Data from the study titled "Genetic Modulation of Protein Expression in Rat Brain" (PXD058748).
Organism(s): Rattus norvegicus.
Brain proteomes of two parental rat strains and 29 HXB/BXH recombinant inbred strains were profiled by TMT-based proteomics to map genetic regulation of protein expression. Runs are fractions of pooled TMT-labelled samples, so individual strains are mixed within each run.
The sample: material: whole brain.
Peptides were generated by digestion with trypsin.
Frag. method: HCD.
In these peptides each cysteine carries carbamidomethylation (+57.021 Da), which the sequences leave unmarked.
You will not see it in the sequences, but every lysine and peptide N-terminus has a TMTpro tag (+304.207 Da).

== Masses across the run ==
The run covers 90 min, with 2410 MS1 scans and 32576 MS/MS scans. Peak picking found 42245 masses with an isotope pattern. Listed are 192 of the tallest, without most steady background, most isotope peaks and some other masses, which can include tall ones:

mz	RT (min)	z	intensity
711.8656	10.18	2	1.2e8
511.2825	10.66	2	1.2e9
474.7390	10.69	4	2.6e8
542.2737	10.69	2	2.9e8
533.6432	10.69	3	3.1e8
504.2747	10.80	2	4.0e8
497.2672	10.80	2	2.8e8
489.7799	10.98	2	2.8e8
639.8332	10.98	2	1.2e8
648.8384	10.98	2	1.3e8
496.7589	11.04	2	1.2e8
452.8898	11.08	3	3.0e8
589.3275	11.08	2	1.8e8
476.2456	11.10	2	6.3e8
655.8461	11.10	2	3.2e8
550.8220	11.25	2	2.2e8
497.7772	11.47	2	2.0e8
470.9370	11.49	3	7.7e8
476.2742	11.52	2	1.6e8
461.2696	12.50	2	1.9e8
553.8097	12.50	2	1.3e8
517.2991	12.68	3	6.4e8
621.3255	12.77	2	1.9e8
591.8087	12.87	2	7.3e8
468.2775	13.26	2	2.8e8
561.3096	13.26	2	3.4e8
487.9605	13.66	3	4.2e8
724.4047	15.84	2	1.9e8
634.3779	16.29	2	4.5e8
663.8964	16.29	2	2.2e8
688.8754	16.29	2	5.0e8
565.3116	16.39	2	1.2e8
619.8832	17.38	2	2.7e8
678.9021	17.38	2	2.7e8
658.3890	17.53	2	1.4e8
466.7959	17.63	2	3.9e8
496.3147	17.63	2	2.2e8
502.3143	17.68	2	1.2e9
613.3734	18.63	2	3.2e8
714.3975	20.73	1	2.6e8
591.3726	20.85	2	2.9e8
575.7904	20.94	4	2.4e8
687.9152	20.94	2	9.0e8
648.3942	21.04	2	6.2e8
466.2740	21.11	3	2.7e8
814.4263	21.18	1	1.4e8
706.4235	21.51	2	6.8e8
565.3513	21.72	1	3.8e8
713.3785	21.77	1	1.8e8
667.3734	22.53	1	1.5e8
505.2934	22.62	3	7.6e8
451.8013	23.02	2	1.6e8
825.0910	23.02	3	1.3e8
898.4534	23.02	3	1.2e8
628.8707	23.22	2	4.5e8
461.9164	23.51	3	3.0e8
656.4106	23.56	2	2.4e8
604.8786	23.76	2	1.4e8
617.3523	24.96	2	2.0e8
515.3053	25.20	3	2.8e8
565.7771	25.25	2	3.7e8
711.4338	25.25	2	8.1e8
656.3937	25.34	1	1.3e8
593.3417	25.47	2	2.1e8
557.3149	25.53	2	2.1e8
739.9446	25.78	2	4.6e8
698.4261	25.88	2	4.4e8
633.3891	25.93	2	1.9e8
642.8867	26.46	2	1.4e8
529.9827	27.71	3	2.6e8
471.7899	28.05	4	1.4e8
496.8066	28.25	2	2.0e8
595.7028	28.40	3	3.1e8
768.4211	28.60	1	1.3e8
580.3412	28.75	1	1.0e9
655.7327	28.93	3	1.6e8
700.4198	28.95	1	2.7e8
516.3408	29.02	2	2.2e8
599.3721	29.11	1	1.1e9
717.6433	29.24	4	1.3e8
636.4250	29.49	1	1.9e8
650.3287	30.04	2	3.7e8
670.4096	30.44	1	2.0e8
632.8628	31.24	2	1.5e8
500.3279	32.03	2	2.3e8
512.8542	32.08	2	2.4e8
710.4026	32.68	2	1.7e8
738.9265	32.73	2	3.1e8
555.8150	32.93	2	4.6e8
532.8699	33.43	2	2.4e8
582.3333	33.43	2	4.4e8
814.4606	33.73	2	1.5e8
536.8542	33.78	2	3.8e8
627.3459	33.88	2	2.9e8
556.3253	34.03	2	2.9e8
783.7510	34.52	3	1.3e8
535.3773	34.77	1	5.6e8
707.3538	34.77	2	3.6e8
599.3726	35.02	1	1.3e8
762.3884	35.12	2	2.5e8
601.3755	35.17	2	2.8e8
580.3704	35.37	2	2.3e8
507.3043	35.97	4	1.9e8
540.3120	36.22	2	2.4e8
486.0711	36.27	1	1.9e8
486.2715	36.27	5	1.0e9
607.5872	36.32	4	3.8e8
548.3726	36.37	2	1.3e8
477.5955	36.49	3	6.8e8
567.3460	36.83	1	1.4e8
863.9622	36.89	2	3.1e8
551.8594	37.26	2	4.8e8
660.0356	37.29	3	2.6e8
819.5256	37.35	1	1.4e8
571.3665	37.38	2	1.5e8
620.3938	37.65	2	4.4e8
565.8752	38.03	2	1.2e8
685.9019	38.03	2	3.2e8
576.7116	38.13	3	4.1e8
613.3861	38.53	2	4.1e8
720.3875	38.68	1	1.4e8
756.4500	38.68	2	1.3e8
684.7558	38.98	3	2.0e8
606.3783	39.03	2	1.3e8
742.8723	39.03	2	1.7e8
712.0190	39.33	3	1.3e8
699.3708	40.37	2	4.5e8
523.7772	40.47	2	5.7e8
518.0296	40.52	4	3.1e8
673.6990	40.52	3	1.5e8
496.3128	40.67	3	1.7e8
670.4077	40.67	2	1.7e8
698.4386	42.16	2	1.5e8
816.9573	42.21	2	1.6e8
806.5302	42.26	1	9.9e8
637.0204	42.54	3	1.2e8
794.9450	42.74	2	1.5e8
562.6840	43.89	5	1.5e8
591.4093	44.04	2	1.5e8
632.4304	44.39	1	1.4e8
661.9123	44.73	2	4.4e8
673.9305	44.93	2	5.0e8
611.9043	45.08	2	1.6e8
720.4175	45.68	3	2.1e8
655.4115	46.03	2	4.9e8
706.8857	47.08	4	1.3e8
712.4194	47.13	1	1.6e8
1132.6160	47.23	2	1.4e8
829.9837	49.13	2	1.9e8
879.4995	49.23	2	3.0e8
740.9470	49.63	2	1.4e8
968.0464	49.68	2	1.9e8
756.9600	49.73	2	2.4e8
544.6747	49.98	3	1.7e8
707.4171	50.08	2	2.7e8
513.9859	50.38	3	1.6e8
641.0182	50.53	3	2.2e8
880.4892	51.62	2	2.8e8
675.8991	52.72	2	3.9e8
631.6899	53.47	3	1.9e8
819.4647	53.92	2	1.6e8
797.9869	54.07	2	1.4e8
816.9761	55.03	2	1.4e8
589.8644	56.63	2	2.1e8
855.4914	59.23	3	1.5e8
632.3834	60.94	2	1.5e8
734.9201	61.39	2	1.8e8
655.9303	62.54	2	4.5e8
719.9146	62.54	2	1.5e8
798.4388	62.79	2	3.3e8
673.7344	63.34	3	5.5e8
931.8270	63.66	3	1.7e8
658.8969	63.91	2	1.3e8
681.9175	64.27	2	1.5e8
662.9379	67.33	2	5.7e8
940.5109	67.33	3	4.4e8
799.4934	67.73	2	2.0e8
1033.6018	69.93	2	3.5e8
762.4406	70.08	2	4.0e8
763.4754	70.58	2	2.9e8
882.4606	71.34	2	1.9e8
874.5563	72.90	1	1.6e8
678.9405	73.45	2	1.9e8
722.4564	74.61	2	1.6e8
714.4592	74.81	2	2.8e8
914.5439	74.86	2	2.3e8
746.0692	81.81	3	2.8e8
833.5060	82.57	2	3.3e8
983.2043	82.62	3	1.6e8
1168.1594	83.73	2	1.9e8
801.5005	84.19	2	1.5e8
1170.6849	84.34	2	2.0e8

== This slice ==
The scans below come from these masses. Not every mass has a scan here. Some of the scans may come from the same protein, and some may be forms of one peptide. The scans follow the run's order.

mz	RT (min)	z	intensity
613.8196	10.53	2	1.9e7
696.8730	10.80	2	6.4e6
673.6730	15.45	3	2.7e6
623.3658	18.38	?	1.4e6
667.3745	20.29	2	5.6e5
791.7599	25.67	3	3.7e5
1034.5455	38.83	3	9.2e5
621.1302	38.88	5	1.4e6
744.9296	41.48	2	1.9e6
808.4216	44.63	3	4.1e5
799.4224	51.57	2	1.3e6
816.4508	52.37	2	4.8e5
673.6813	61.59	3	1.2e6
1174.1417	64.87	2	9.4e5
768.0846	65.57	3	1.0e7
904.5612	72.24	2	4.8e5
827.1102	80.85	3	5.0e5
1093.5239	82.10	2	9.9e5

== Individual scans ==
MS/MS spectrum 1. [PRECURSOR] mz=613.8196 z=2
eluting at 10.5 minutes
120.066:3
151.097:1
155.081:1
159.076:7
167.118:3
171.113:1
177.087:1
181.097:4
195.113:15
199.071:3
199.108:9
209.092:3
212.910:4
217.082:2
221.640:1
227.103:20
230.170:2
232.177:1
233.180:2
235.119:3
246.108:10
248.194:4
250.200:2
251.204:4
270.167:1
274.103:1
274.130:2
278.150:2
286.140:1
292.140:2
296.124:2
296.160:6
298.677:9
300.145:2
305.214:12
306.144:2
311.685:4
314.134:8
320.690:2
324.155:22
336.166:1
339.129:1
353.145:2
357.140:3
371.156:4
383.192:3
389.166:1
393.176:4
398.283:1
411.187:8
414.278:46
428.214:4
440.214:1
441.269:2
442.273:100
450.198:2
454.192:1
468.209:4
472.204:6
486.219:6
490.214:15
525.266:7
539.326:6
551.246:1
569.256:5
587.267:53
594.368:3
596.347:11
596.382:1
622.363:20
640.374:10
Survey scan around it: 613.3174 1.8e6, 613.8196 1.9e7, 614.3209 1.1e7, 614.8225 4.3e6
Interpreted peaks: 120.066 (y1), 159.076 (y2-H2O), 167.118 (internal PP-CO), 171.113 (internal PT-CO), 177.087 (y2), 181.097 (internal PT-H2O), 195.113 (internal PP), 199.071 (internal ES-H2O), 199.108 (internal PT), 209.092 (internal PE-H2O), 217.082 (internal ES), 227.103 (internal PE), 246.108 (y3-H2O), 274.103 (internal ESG), 278.150 (internal PTP-H2O), 296.124 (internal PES-H2O), 296.160 (internal PTP), 305.214 (intact tag), 306.144 (internal PPE-H2O), 314.134 (internal PES), 324.155 (internal PPE), 371.156 (internal PESG), 411.187 (internal PPES), 414.278 (a1), 442.273 (b1), 468.209 (internal PPESG), 472.204 (y5-H2O), 490.214 (y5), 539.326 (b2), 569.256 (y6-H2O), 587.267 (y6), 622.363 (b3-H2O), 640.374 (b3)
Possible identities:
1) HPTPPESGT - confident, 99%
From: Protein phosphatase 1 regulatory subunit 1B (Ppp1r1b, Q6J4I0)

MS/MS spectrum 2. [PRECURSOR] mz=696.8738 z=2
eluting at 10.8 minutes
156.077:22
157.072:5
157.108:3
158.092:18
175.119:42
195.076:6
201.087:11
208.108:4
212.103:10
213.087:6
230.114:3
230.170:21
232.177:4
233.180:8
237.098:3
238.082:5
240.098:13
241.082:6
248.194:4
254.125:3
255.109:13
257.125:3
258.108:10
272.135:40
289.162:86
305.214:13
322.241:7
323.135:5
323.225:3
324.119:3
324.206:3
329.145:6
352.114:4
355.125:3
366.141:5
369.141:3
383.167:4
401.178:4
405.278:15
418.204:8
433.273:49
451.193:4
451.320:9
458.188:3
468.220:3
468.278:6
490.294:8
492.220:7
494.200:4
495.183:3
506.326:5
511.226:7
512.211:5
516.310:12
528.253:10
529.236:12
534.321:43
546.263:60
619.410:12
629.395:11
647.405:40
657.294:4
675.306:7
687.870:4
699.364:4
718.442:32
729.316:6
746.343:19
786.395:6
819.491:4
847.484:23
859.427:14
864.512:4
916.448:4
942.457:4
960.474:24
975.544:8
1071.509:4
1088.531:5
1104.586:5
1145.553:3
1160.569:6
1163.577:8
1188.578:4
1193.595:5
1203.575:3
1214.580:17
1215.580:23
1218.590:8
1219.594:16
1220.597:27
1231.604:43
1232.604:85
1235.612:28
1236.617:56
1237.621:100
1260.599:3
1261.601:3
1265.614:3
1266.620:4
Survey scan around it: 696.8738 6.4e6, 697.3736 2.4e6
Interpreted peaks: 157.108 (y1-H2O), 158.092 (y1-NH3), 175.119 (y1), 201.087 (internal AE), 230.114 (internal EQ-CO), 240.098 (internal EQ-H2O), 258.108 (internal EQ), 272.135 (y2-NH3), 289.162 (y2), 305.214 (intact tag), 329.145 (internal AEQ), 401.178 (y3-NH3), 405.278 (a1), 418.204 (y3), 433.273 (b1), 458.188 (internal AEQE), 506.326 (a2), 516.310 (b2-H2O), 528.253 (y4-H2O), 529.236 (y4-NH3), 534.321 (b2), 546.263 (y4), 619.410 (a3), 629.395 (b3-H2O), 647.405 (b3), 657.294 (y5-H2O), 675.306 (y5), 687.870 (p-H2O++), 718.442 (b4), 729.316 (y6-NH3), 746.343 (y6), 819.491 (a5), 847.484 (b5), 859.427 (y7), 942.457 (y8-H2O), 960.474 (y8), 975.544 (b6), 1104.586 (b7)
Possible identities:
1) QTIAEQENR - confident, 99%
From: A-kinase anchoring protein 9 (Akap9, A0A0G2K548)

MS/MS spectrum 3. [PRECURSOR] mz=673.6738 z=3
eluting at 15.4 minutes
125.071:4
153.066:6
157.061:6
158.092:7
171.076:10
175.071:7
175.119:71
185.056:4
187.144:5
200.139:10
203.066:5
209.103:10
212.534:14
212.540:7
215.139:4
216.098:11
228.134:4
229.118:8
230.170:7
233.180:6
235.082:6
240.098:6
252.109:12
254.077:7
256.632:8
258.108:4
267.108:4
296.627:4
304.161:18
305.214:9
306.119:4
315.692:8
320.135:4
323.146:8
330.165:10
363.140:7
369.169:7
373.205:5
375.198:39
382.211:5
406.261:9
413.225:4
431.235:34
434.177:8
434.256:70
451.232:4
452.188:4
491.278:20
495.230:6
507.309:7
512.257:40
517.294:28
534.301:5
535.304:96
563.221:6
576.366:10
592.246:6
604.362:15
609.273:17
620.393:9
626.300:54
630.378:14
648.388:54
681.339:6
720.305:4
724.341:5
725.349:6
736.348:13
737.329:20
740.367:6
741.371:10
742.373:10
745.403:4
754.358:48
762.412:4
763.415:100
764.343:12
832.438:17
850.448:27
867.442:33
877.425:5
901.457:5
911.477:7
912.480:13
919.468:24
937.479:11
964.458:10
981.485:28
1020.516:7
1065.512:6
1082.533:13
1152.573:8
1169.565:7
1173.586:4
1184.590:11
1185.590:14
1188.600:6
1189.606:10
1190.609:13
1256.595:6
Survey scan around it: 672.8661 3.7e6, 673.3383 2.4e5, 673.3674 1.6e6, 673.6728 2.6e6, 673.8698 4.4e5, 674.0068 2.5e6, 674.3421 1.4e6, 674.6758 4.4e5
Interpreted peaks: 157.061 (internal SS-H2O), 158.092 (y1-NH3), 175.071 (internal SS), 175.119 (y1), 185.056 (internal DS-H2O), 187.144 (internal TL-CO), 200.139 (internal NL-CO), 203.066 (internal DS), 209.103 (internal HA), 215.139 (internal TL), 216.098 (internal TN), 228.134 (internal NL), 229.118 (internal LD), 252.109 (internal NH), 256.632 (y4++), 304.161 (y2), 305.214 (intact tag), 323.146 (internal NHA), 330.165 (internal TLD), 369.169 (y6-NH3++), 375.198 (y3), 406.261 (a1), 434.256 (b1), 452.188 (internal NHAE), 495.230 (y4-NH3), 507.309 (a2), 512.257 (y4), 517.294 (b2-H2O), 535.304 (b2), 609.273 (y5-NH3), 620.393 (a3), 626.300 (y5), 630.378 (b3-H2O), 648.388 (b3), 736.348 (y6-H2O), 737.329 (y6-NH3), 745.403 (b4-H2O), 754.358 (y6), 763.415 (b4), 832.438 (b5-H2O), 850.448 (b5), 867.442 (y7), 919.468 (b6-H2O), 937.479 (b6), 964.458 (y8-NH3), 981.485 (y8), 1020.516 (b7-H2O), 1065.512 (y9-NH3), 1082.533 (y9), 1152.573 (b8), 1169.565 (y10), 1256.595 (y11)
Possible identities:
1) ETLDSSTNLQNHAER - confident, 99%
From: E3 ubiquitin-protein ligase Praja-2 (Pja2, Q63364)

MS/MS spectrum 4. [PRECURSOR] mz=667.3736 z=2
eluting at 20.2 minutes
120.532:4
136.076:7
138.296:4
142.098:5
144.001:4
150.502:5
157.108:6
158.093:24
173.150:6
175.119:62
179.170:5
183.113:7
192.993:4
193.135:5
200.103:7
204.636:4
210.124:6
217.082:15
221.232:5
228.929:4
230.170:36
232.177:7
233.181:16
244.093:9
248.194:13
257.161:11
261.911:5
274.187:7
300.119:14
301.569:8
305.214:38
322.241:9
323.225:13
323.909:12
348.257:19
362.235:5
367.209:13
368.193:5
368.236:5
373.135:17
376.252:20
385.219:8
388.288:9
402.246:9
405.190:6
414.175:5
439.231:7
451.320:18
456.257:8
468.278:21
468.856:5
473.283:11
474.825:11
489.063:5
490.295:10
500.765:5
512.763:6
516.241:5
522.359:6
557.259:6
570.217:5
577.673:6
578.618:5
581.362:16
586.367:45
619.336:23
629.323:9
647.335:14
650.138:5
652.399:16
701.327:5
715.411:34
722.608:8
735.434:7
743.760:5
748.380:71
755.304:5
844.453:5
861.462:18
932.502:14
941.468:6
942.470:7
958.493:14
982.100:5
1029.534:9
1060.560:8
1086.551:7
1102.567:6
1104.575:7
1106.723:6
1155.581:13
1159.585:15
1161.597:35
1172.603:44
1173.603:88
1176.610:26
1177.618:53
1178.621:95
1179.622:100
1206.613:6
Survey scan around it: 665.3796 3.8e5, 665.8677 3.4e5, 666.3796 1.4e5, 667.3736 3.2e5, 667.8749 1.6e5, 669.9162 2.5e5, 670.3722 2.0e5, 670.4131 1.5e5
Interpreted peaks: 157.108 (y1-H2O), 158.093 (y1-NH3), 175.119 (y1), 257.161 (y2-NH3), 274.187 (y2), 305.214 (intact tag), 348.257 (a1), 373.135 (internal NEE), 376.252 (b1), 385.219 (y3-NH3), 402.246 (y3), 456.257 (y4-NH3), 473.283 (y4), 490.295 (b2), 586.367 (y5), 619.336 (b3), 715.411 (y6), 748.380 (b4), 844.453 (y7), 861.462 (b5), 932.502 (b6), 941.468 (y8-NH3), 958.493 (y8), 1060.560 (b7)
Possible identities:
1) ANEEIAQVR - confident, 99%
From: Transforming, acidic coiled-coil containing protein 1 (Tacc1, A0ABK0LGK2)

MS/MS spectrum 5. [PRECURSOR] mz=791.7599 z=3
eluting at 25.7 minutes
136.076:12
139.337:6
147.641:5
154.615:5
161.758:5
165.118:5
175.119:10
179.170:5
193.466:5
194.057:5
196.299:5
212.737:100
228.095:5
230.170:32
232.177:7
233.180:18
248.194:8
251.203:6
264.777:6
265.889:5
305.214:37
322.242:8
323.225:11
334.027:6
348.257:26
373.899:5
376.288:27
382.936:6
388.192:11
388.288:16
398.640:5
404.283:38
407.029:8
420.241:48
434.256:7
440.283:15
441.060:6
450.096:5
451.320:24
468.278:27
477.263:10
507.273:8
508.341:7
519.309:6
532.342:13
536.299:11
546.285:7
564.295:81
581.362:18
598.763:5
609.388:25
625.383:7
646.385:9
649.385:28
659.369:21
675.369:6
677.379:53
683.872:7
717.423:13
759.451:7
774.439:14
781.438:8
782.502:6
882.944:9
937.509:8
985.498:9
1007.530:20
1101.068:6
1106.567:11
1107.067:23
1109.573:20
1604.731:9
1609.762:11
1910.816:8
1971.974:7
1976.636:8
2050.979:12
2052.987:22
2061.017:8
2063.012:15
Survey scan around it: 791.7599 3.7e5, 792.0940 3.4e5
Interpreted peaks: 136.076 (immonium Y), 305.214 (intact tag), 376.288 (a1), 404.283 (b1), 451.320 (y1), 508.341 (y2), 532.342 (b2), 609.388 (y3), 646.385 (b3), 675.369 (y10++), 683.872 (b10++), 717.423 (b4), 774.439 (b5), 781.438 (y5), 882.944 (b14++), 937.509 (b6), 985.498 (y16++), 1007.530 (y7)
Possible identities:
1) VQNAGYSVSRPEGDTGK - confident, 99%
From: Beta-1,4-galactosyltransferase (B4galt5, A0A0G2K3K5)

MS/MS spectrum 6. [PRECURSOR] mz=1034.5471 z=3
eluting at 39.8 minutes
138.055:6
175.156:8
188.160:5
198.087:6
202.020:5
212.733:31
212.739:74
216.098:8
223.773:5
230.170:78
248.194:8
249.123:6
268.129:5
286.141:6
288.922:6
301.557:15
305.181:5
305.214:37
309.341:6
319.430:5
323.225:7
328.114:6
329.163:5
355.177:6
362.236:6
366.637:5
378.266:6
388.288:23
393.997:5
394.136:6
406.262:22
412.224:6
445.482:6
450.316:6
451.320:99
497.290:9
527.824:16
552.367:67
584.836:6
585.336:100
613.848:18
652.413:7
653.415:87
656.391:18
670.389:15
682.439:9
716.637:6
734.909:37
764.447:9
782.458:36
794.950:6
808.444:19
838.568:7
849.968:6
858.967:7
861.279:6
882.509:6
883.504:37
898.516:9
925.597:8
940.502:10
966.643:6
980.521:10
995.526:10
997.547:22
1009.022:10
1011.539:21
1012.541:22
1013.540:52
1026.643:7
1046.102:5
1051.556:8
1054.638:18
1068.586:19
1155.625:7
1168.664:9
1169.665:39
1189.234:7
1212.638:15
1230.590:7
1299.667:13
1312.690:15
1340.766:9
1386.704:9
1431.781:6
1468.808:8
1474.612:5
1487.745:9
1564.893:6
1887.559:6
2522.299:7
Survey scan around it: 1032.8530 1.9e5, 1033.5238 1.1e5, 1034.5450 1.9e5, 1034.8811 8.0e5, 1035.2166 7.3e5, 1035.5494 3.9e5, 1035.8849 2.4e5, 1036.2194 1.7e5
Interpreted peaks: 198.087 (internal GSA-H2O), 216.098 (internal GSA), 305.214 (intact tag), 378.266 (a1), 406.262 (b1), 451.320 (y1), 527.824 (b4++), 552.367 (y2), 653.415 (y3), 764.447 (y4-H2O), 782.458 (y4), 838.568 (b2), 849.968 (b10-NH3++), 883.504 (y5), 925.597 (b3), 980.521 (y6-NH3), 997.547 (y6), 1009.022 (b14-NH3++), 1026.643 (a4), 1051.556 (y7-NH3), 1054.638 (b4), 1068.586 (y7), 1155.625 (y8), 1212.638 (y9), 1299.667 (y10), 1386.704 (y11), 1487.745 (y12)
Possible identities:
1) TKSENGLEFTSSGSANTETTK - probable, 90%
From: Non-selective voltage-gated ion channel VDAC1 (Vdac1, Q9Z2L0)

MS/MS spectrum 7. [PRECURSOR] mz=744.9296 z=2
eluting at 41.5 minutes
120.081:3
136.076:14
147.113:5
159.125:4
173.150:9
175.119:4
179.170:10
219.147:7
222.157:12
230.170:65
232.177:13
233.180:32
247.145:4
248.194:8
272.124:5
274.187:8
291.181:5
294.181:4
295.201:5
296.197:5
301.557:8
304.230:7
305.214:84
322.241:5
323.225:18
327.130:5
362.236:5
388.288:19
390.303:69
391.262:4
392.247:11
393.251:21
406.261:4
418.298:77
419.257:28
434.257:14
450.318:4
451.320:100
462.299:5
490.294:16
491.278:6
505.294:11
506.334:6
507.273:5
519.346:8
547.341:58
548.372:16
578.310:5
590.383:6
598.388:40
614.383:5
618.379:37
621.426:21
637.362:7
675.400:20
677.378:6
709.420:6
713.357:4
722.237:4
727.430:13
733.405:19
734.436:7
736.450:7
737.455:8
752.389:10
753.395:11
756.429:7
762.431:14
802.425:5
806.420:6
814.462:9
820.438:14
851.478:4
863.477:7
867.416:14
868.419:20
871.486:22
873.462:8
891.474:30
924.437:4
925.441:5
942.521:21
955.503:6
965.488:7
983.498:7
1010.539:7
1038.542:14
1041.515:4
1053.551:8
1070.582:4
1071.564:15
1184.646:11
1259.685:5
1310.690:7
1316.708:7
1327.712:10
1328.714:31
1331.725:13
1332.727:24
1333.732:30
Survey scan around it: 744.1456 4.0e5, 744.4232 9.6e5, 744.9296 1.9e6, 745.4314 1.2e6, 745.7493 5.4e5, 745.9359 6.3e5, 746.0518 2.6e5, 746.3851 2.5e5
Interpreted peaks: 120.081 (immonium F), 305.214 (intact tag), 390.303 (a1), 418.298 (b1), 451.320 (y1), 519.346 (a2), 547.341 (b2), 590.383 (a3), 598.388 (y2), 618.379 (b3), 675.400 (b4), 709.420 (y3-H2O), 727.430 (y3), 734.436 (a5), 762.431 (b5), 814.462 (y4), 863.477 (a6), 871.486 (y5), 873.462 (b6-H2O), 891.474 (b6), 942.521 (y6), 1038.542 (b7), 1053.551 (y7-H2O), 1071.564 (y7)
Possible identities:
1) IEAGSEFK - confident, 99%
From: Death-associated protein kinase 3 (Dapk3, O88764)

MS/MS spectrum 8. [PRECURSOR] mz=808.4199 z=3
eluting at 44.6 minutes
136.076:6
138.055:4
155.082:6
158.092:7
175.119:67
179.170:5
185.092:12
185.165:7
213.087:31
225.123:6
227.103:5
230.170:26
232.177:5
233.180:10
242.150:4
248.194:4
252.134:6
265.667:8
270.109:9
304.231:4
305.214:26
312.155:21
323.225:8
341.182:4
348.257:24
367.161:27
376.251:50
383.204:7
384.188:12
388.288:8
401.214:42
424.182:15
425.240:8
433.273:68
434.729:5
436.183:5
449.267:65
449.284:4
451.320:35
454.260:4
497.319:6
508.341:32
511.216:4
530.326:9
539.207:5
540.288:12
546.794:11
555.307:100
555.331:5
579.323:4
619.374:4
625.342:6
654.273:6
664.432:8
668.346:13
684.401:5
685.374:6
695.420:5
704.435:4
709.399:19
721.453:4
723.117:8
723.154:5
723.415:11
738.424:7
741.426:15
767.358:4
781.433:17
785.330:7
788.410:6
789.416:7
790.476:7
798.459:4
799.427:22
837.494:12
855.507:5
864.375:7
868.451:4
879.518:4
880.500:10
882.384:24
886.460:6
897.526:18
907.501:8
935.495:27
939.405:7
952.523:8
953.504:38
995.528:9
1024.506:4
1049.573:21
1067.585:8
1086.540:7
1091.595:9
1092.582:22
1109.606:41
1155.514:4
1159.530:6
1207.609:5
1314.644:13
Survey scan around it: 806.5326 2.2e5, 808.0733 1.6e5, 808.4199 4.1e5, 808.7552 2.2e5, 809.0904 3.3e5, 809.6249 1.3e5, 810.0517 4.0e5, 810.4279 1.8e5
Interpreted peaks: 155.082 (internal GP), 158.092 (y1-NH3), 175.119 (y1), 185.092 (internal DP-CO), 213.087 (internal DP), 227.103 (internal PE), 242.150 (internal LQ), 252.134 (internal GPP), 270.109 (internal PGD), 305.214 (intact tag), 312.155 (internal PDV), 348.257 (a1), 367.161 (internal PPGD), 376.251 (b1), 383.204 (y3-H2O), 384.188 (y3-NH3), 401.214 (y3), 425.240 (internal PDVL), 433.273 (b2), 449.267 (y7++), 497.319 (internal VLQR), 530.326 (b3), 540.288 (y4-NH3), 546.794 (y9-NH3++), 555.307 (y9++), 668.346 (y5-NH3), 684.401 (b5), 685.374 (y5), 709.399 (internal PDVLQR), 781.433 (y6-NH3), 798.459 (y6), 799.427 (b6), 868.451 (b7-H2O), 879.518 (y7-H2O), 880.500 (y7-NH3), 886.460 (b7), 897.526 (y7), 995.528 (y8-NH3), 1024.506 (y19++), 1086.540 (b9), 1091.595 (y9-H2O), 1092.582 (y9-NH3), 1109.606 (y9), 1207.609 (y10-NH3), 1314.644 (b11)
Possible identities:
1) AGPPGDSAELDPDVLQRPER - confident, 99%
From: Potassium channel tetramerization domain containing 1 (Kctd1, A0ABK0M2H2)

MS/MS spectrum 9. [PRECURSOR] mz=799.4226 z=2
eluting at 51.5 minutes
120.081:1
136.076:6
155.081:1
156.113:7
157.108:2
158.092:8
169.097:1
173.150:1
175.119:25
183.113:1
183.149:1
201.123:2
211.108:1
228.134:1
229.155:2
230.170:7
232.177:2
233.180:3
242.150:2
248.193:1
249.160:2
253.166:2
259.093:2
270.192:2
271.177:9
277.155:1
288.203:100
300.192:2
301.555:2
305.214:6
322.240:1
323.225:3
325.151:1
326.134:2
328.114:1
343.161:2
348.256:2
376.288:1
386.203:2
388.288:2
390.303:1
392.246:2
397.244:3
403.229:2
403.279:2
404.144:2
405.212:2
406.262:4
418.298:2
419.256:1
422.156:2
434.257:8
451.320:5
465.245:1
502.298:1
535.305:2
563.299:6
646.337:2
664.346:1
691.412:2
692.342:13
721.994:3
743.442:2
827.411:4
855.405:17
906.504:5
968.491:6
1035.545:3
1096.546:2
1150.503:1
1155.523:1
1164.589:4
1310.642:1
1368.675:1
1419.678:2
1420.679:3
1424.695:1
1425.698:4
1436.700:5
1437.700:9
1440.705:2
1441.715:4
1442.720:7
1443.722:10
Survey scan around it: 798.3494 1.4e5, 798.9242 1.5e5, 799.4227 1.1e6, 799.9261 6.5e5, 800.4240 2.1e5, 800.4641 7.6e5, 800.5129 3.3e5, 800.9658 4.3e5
Interpreted peaks: 136.076 (immonium Y), 157.108 (y1-H2O), 158.092 (y1-NH3), 175.119 (y1), 228.134 (internal QV), 242.150 (internal LQ), 249.160 (internal YL-CO), 259.093 (internal EE), 270.192 (y2-H2O), 271.177 (y2-NH3), 277.155 (internal YL), 288.203 (y2), 305.214 (intact tag), 343.161 (internal QVD), 386.203 (y3-NH3), 403.229 (y3), 404.144 (internal EEY-H2O), 405.212 (internal YLQ), 406.262 (a1), 422.156 (internal EEY), 434.257 (b1), 502.298 (y4), 535.305 (a2), 563.299 (b2), 664.346 (a3), 692.342 (b3), 743.442 (y6), 827.411 (a4), 855.405 (b4), 906.504 (y7), 968.491 (b5), 1035.545 (y8), 1096.546 (b6), 1164.589 (y9), 1310.642 (b8)
Possible identities:
1) EEEYLQVDLR - confident, 99%
From: Epithelial discoidin domain-containing receptor 1 (Ddr1, Q63474)

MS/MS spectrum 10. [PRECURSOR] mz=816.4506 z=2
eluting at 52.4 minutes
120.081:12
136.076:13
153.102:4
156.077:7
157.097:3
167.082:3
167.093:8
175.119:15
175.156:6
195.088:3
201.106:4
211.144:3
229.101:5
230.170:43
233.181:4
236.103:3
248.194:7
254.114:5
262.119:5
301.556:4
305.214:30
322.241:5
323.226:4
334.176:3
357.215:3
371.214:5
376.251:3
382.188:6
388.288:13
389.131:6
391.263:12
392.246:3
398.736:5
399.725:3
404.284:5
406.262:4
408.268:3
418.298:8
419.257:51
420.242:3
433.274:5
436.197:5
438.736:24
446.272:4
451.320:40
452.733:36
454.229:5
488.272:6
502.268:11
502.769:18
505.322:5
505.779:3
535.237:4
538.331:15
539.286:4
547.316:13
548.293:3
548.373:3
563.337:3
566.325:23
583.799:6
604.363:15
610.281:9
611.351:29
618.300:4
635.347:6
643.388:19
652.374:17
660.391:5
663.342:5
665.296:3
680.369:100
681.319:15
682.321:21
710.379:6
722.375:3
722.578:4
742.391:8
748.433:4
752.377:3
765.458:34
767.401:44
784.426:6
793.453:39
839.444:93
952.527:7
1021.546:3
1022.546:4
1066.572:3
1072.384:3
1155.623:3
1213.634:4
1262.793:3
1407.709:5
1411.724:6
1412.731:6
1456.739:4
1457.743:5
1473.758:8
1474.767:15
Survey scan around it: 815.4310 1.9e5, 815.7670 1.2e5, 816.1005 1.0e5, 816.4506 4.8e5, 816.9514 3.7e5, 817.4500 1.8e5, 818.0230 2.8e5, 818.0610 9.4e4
Interpreted peaks: 120.081 (immonium F), 201.106 (internal PM-CO), 211.144 (internal LP), 229.101 (internal PM), 262.119 (internal FN), 305.214 (intact tag), 389.131 (internal PMC), 391.263 (a1), 419.257 (b1), 451.320 (y1), 538.331 (a2), 566.325 (b2), 611.351 (y2), 652.374 (a3), 663.342 (b3-NH3), 680.369 (b3), 742.391 (y3), 765.458 (a4), 793.453 (b4), 839.444 (y4), 952.527 (y5), 1021.546 (b6), 1066.572 (y6), 1213.634 (y7)
Possible identities:
1) NFNLPMCK - confident, 99%
From: Succinyl-CoA:3-ketoacid coenzyme A transferase 1, mitochondrial (Oxct1, B2GV06)

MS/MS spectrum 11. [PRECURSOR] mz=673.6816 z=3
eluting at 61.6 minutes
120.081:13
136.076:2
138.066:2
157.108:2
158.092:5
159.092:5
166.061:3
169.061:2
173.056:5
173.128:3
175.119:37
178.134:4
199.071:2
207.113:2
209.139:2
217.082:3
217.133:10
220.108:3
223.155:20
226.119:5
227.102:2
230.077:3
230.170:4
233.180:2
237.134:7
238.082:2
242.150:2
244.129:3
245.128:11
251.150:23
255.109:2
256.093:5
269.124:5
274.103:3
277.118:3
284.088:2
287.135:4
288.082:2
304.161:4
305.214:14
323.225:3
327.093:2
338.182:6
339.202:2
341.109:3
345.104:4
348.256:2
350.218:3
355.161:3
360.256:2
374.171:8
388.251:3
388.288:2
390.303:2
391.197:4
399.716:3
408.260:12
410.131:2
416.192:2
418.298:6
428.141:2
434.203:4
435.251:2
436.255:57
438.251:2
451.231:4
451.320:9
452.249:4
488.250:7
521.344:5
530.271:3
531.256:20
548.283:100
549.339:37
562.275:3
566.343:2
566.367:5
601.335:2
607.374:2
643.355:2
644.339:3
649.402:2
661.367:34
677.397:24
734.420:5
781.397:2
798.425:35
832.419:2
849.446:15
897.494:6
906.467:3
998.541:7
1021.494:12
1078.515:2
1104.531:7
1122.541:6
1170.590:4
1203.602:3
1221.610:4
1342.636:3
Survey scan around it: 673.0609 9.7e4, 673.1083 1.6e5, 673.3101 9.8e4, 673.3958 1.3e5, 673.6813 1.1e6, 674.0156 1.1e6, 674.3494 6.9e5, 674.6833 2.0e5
Interpreted peaks: 120.081 (immonium F), 157.108 (y1-H2O), 158.092 (y1-NH3), 173.056 (internal GD), 175.119 (y1), 199.071 (internal DT-H2O), 209.139 (internal VH-CO), 217.082 (internal DT), 217.133 (internal PF-CO), 223.155 (internal HL-CO), 226.119 (y3++), 230.077 (internal GDG), 237.134 (internal VH), 242.150 (internal LQ), 245.128 (internal PF), 251.150 (internal HL), 256.093 (internal GDT-H2O), 274.103 (internal GDT), 277.118 (internal FE), 287.135 (y2-NH3), 288.082 (internal DGD), 304.161 (y2), 305.214 (intact tag), 338.182 (internal TVH), 345.104 (internal GDGD), 350.218 (internal VHL), 374.171 (internal PFE), 399.716 (y6++), 408.260 (a1), 434.203 (y3-NH3), 436.255 (b1), 451.231 (y3), 521.344 (a2), 530.271 (y4-H2O), 531.256 (y4-NH3), 548.283 (y4), 549.339 (b2), 643.355 (y5-H2O), 644.339 (y5-NH3), 649.402 (a3), 661.367 (y5), 677.397 (b3), 734.420 (b4), 781.397 (y6-NH3), 798.425 (y6), 832.419 (b5-NH3), 849.446 (b5), 897.494 (y7), 906.467 (b6), 998.541 (y8), 1021.494 (b7), 1104.531 (b8-H2O), 1122.541 (b8), 1170.590 (y10), 1203.602 (b9-H2O), 1221.610 (b9), 1342.636 (y12)
Possible identities:
1) MLQGDGDTVHLPFER - confident, 99%
From: Sodium bicarbonate cotransporter 3 (Slc4a7, Q9R1N3)

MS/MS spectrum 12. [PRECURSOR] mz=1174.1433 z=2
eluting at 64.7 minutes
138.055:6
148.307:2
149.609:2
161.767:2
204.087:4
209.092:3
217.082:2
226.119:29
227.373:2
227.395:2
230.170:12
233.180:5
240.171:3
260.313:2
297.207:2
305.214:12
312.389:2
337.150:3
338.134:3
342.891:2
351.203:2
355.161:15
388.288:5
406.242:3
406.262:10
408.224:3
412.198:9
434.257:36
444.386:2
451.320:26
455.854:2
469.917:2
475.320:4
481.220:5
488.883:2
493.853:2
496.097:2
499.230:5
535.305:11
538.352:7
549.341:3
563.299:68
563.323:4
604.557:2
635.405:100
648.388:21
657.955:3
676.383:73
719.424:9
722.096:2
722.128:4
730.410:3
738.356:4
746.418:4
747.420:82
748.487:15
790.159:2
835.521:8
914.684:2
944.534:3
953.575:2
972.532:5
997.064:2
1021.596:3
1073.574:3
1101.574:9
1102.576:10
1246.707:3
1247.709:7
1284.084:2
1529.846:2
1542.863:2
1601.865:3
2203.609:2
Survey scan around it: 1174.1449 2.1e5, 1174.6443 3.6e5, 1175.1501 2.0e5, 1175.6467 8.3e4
Interpreted peaks: 226.119 (internal PQ), 305.214 (intact tag), 337.150 (internal PQE-H2O), 355.161 (internal PQE), 406.262 (a1), 412.198 (internal PQW), 434.257 (b1), 451.320 (y1), 499.230 (internal PQWS), 535.305 (a2), 538.352 (y2), 563.299 (b2), 635.405 (y3), 648.388 (a3), 676.383 (b3), 719.424 (a4), 747.420 (b4), 748.487 (y4), 835.521 (y5), 944.534 (a6), 972.532 (b6), 1021.596 (y6), 1073.574 (a7), 1101.574 (b7), 1102.576 (b7 isotope), 1246.707 (y8)
Possible identities:
1) EELAPQEPQWSLPSK - confident, 99%
From: MAP7 domain-containing protein 1 (Map7d1, A0A8I5ZM56)

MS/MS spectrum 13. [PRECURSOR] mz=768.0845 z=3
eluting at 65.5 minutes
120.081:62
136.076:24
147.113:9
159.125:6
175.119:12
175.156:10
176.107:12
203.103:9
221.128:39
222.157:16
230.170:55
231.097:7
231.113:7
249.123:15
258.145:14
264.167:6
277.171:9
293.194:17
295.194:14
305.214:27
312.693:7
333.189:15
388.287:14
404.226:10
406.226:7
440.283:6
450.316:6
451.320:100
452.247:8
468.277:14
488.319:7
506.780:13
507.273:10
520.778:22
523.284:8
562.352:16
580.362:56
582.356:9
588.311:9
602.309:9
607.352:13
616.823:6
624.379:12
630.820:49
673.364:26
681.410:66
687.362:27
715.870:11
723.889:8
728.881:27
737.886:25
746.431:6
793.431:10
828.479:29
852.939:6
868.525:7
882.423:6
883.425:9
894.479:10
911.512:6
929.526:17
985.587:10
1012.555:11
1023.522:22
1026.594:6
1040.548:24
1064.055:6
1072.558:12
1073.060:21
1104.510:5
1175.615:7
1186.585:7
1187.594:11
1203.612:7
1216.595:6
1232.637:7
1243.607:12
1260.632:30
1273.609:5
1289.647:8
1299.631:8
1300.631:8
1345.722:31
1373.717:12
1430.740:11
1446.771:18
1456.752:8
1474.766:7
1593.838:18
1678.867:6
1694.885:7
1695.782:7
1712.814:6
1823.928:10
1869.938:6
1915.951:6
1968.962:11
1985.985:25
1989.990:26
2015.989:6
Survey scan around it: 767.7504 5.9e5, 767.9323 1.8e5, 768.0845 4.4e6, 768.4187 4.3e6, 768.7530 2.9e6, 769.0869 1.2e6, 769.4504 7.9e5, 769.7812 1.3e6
Interpreted peaks: 120.081 (immonium F), 136.076 (immonium Y), 203.103 (internal TE-CO), 221.128 (internal TF-CO), 231.097 (internal TE), 231.113 (internal TF-H2O), 249.123 (internal TF), 305.214 (intact tag), 312.693 (b2++), 406.226 (y4-NH3++), 440.283 (a1), 451.320 (y1), 468.277 (b1), 520.778 (b5++), 562.352 (y2-H2O), 580.362 (y2), 602.309 (b6++), 607.352 (b2-NH3), 624.379 (b2), 630.820 (b7++), 681.410 (y3), 687.362 (b8++), 728.881 (b9-H2O++), 737.886 (b9++), 793.431 (b3-NH3), 828.479 (y4), 852.939 (b11-H2O++), 894.479 (b4-NH3), 911.512 (b4), 929.526 (y5), 1012.555 (a5), 1023.522 (b5-NH3), 1040.548 (b5), 1175.615 (a6), 1186.585 (b6-NH3), 1203.612 (b6), 1232.637 (a7), 1243.607 (b7-NH3), 1260.632 (b7), 1345.722 (a8), 1373.717 (b8), 1446.771 (a9), 1456.752 (b9-H2O), 1474.766 (b9), 1678.867 (y11)
Possible identities:
1) YRWTEYGLTFTEK - confident, 99%
From: Non-selective voltage-gated ion channel VDAC1 (Vdac1, Q9Z2L0)

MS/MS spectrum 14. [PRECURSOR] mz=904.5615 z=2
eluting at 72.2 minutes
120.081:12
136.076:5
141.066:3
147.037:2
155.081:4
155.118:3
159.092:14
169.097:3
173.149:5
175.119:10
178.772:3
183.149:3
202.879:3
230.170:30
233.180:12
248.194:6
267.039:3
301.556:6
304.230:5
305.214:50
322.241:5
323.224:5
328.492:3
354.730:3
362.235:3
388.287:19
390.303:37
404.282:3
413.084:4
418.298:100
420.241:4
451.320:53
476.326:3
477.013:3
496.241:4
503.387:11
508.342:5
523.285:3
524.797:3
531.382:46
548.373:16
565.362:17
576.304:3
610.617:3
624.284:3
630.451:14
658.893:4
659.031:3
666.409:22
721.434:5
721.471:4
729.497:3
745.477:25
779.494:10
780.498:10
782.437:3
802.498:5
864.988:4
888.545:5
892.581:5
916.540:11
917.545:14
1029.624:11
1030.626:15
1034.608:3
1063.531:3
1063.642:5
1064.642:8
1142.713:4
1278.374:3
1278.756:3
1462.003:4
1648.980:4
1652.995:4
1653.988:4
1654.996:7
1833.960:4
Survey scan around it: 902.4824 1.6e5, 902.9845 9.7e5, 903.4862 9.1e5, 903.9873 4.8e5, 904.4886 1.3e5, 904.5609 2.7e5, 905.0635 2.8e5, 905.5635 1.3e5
Interpreted peaks: 305.214 (intact tag), 390.303 (a1), 418.298 (b1), 451.320 (y1), 503.387 (a2), 531.382 (b2), 565.362 (y2), 630.451 (b3), 666.409 (y3), 745.477 (b4), 779.494 (y4), 802.498 (b5), 888.545 (a6), 892.581 (y5), 916.540 (b6), 1029.624 (b7), 1063.642 (y7), 1142.713 (b8)
Possible identities:
1) LIVDGNLLTNK - confident, 99%
From: Leucine-rich repeat transmembrane protein FLRT2 (Flrt2, D3ZTV3)

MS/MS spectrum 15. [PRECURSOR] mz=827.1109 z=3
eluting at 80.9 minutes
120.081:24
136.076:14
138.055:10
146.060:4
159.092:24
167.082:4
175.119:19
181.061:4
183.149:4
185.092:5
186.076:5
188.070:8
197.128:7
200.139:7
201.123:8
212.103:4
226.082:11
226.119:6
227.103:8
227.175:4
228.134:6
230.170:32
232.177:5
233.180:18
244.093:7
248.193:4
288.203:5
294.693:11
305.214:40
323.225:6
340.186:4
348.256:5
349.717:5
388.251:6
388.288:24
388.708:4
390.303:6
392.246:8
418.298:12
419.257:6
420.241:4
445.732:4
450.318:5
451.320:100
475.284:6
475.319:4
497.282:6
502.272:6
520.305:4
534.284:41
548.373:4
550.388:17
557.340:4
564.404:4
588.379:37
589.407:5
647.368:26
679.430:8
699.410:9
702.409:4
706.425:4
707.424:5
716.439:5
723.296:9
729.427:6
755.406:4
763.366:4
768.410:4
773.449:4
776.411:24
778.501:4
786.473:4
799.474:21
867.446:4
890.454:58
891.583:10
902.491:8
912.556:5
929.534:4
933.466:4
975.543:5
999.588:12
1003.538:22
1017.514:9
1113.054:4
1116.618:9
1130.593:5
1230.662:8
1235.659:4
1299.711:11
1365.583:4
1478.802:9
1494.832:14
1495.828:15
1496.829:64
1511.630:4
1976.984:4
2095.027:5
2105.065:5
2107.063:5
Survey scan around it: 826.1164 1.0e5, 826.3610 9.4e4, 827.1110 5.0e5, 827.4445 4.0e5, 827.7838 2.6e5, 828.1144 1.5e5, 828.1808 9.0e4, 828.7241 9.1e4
Interpreted peaks: 159.092 (immonium W), 294.693 (y2++), 305.214 (intact tag), 419.257 (b1), 451.320 (y1), 534.284 (b2), 588.379 (y2), 647.368 (b3), 699.410 (y3-NH3), 716.439 (y3), 776.411 (b4), 799.474 (y4-CH4SO), 890.454 (b5), 912.556 (y5-CH4SO), 975.543 (a6), 999.588 (y6-CH4SO), 1003.538 (b6), 1116.618 (b7), 1230.662 (b8), 1299.711 (y8-CH4SO)
Possible identities:
1) NDIENILNWSIM[Oxidation]QHK - confident, 99%
From: Cytoplasmic aconitate hydratase (Aco1, Q63270)

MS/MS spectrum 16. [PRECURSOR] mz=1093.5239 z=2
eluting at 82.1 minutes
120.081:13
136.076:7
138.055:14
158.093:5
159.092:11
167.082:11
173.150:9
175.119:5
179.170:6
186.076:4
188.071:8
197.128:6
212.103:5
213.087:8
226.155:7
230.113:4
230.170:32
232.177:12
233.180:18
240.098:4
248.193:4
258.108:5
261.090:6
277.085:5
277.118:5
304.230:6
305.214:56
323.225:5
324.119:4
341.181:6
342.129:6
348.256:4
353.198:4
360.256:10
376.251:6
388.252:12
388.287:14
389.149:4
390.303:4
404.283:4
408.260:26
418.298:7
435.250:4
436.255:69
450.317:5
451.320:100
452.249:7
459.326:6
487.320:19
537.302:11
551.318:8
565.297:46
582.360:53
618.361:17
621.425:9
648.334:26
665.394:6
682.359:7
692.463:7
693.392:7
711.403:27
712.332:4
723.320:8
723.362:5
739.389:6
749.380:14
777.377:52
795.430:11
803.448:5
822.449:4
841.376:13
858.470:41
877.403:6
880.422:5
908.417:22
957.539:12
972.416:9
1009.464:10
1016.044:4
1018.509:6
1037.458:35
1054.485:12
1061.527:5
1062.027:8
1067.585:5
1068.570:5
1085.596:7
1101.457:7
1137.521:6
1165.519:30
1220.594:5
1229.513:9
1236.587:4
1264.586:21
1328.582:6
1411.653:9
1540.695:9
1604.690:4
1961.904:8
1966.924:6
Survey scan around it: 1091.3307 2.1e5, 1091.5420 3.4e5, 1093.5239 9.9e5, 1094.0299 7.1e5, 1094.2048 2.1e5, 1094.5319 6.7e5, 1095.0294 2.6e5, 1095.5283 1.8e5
Interpreted peaks: 120.081 (immonium F), 305.214 (intact tag), 389.149 (internal MEQ), 408.260 (a1), 436.255 (b1), 451.320 (y1), 537.302 (a2), 565.297 (b2), 582.360 (y2), 648.334 (b3-CH4SO), 693.392 (y3-H2O), 711.403 (y3), 712.332 (b3), 777.377 (b4-CH4SO), 841.376 (b4), 858.470 (y4), 908.417 (b5-CH4SO), 957.539 (y5), 972.416 (b5), 1037.458 (b6-CH4SO), 1061.527 (p-CH4SO++), 1062.027 (p-CH4SO++ isotope), 1067.585 (y6-H2O), 1068.570 (y6-NH3), 1085.596 (y6), 1101.457 (b6), 1165.519 (b7-CH4SO), 1229.513 (b7), 1264.586 (b8-CH4SO), 1328.582 (b8), 1411.653 (b9-CH4SO), 1540.695 (b10-CH4SO), 1604.690 (b10)
Possible identities:
1) MEM[Oxidation]EMEQVFEMK - confident, 99%
From: Septin-7 (Septin7, Q9WVC0)

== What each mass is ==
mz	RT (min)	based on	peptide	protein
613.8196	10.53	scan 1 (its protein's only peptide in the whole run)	HPTPPESGT	Ppp1r1b (rests on one peptide)
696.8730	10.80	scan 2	QTIAEQENR	Akap9
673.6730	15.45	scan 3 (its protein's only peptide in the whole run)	ETLDSSTNLQNHAER	Pja2 (rests on one peptide)
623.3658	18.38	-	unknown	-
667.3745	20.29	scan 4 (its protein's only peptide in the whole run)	ANEEIAQVR	Tacc1 (rests on one peptide)
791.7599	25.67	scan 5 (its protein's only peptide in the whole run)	VQNAGYSVSRPEGDTGK	B4galt5 (rests on one peptide)
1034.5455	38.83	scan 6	TKSENGLEFTSSGSANTETTK	Vdac1
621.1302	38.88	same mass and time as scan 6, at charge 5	TKSENGLEFTSSGSANTETTK	Vdac1
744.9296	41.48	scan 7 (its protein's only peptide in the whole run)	IEAGSEFK	Dapk3 (rests on one peptide)
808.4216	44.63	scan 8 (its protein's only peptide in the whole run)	AGPPGDSAELDPDVLQRPER	Kctd1 (rests on one peptide)
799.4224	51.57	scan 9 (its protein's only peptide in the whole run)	EEEYLQVDLR	Ddr1 (rests on one peptide)
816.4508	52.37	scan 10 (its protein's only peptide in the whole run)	NFNLPMCK	Oxct1 (rests on one peptide)
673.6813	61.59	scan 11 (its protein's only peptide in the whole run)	MLQGDGDTVHLPFER	Slc4a7 (rests on one peptide)
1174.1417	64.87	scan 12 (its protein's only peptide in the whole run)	EELAPQEPQWSLPSK	Map7d1 (rests on one peptide)
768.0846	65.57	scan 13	YRWTEYGLTFTEK	Vdac1
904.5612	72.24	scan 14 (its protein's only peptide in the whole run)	LIVDGNLLTNK	Flrt2 (rests on one peptide)
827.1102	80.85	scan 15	NDIENILNWSIM[Oxidation]QHK	Aco1
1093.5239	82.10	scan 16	MEM[Oxidation]EMEQVFEMK	Septin7

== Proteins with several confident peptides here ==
- Scans 6 and 13: 2 peptides of Non-selective voltage-gated ion channel VDAC1 (Vdac1, Q9Z2L0). These scans cover residues 33-53 and 62-74 of its 283 residues.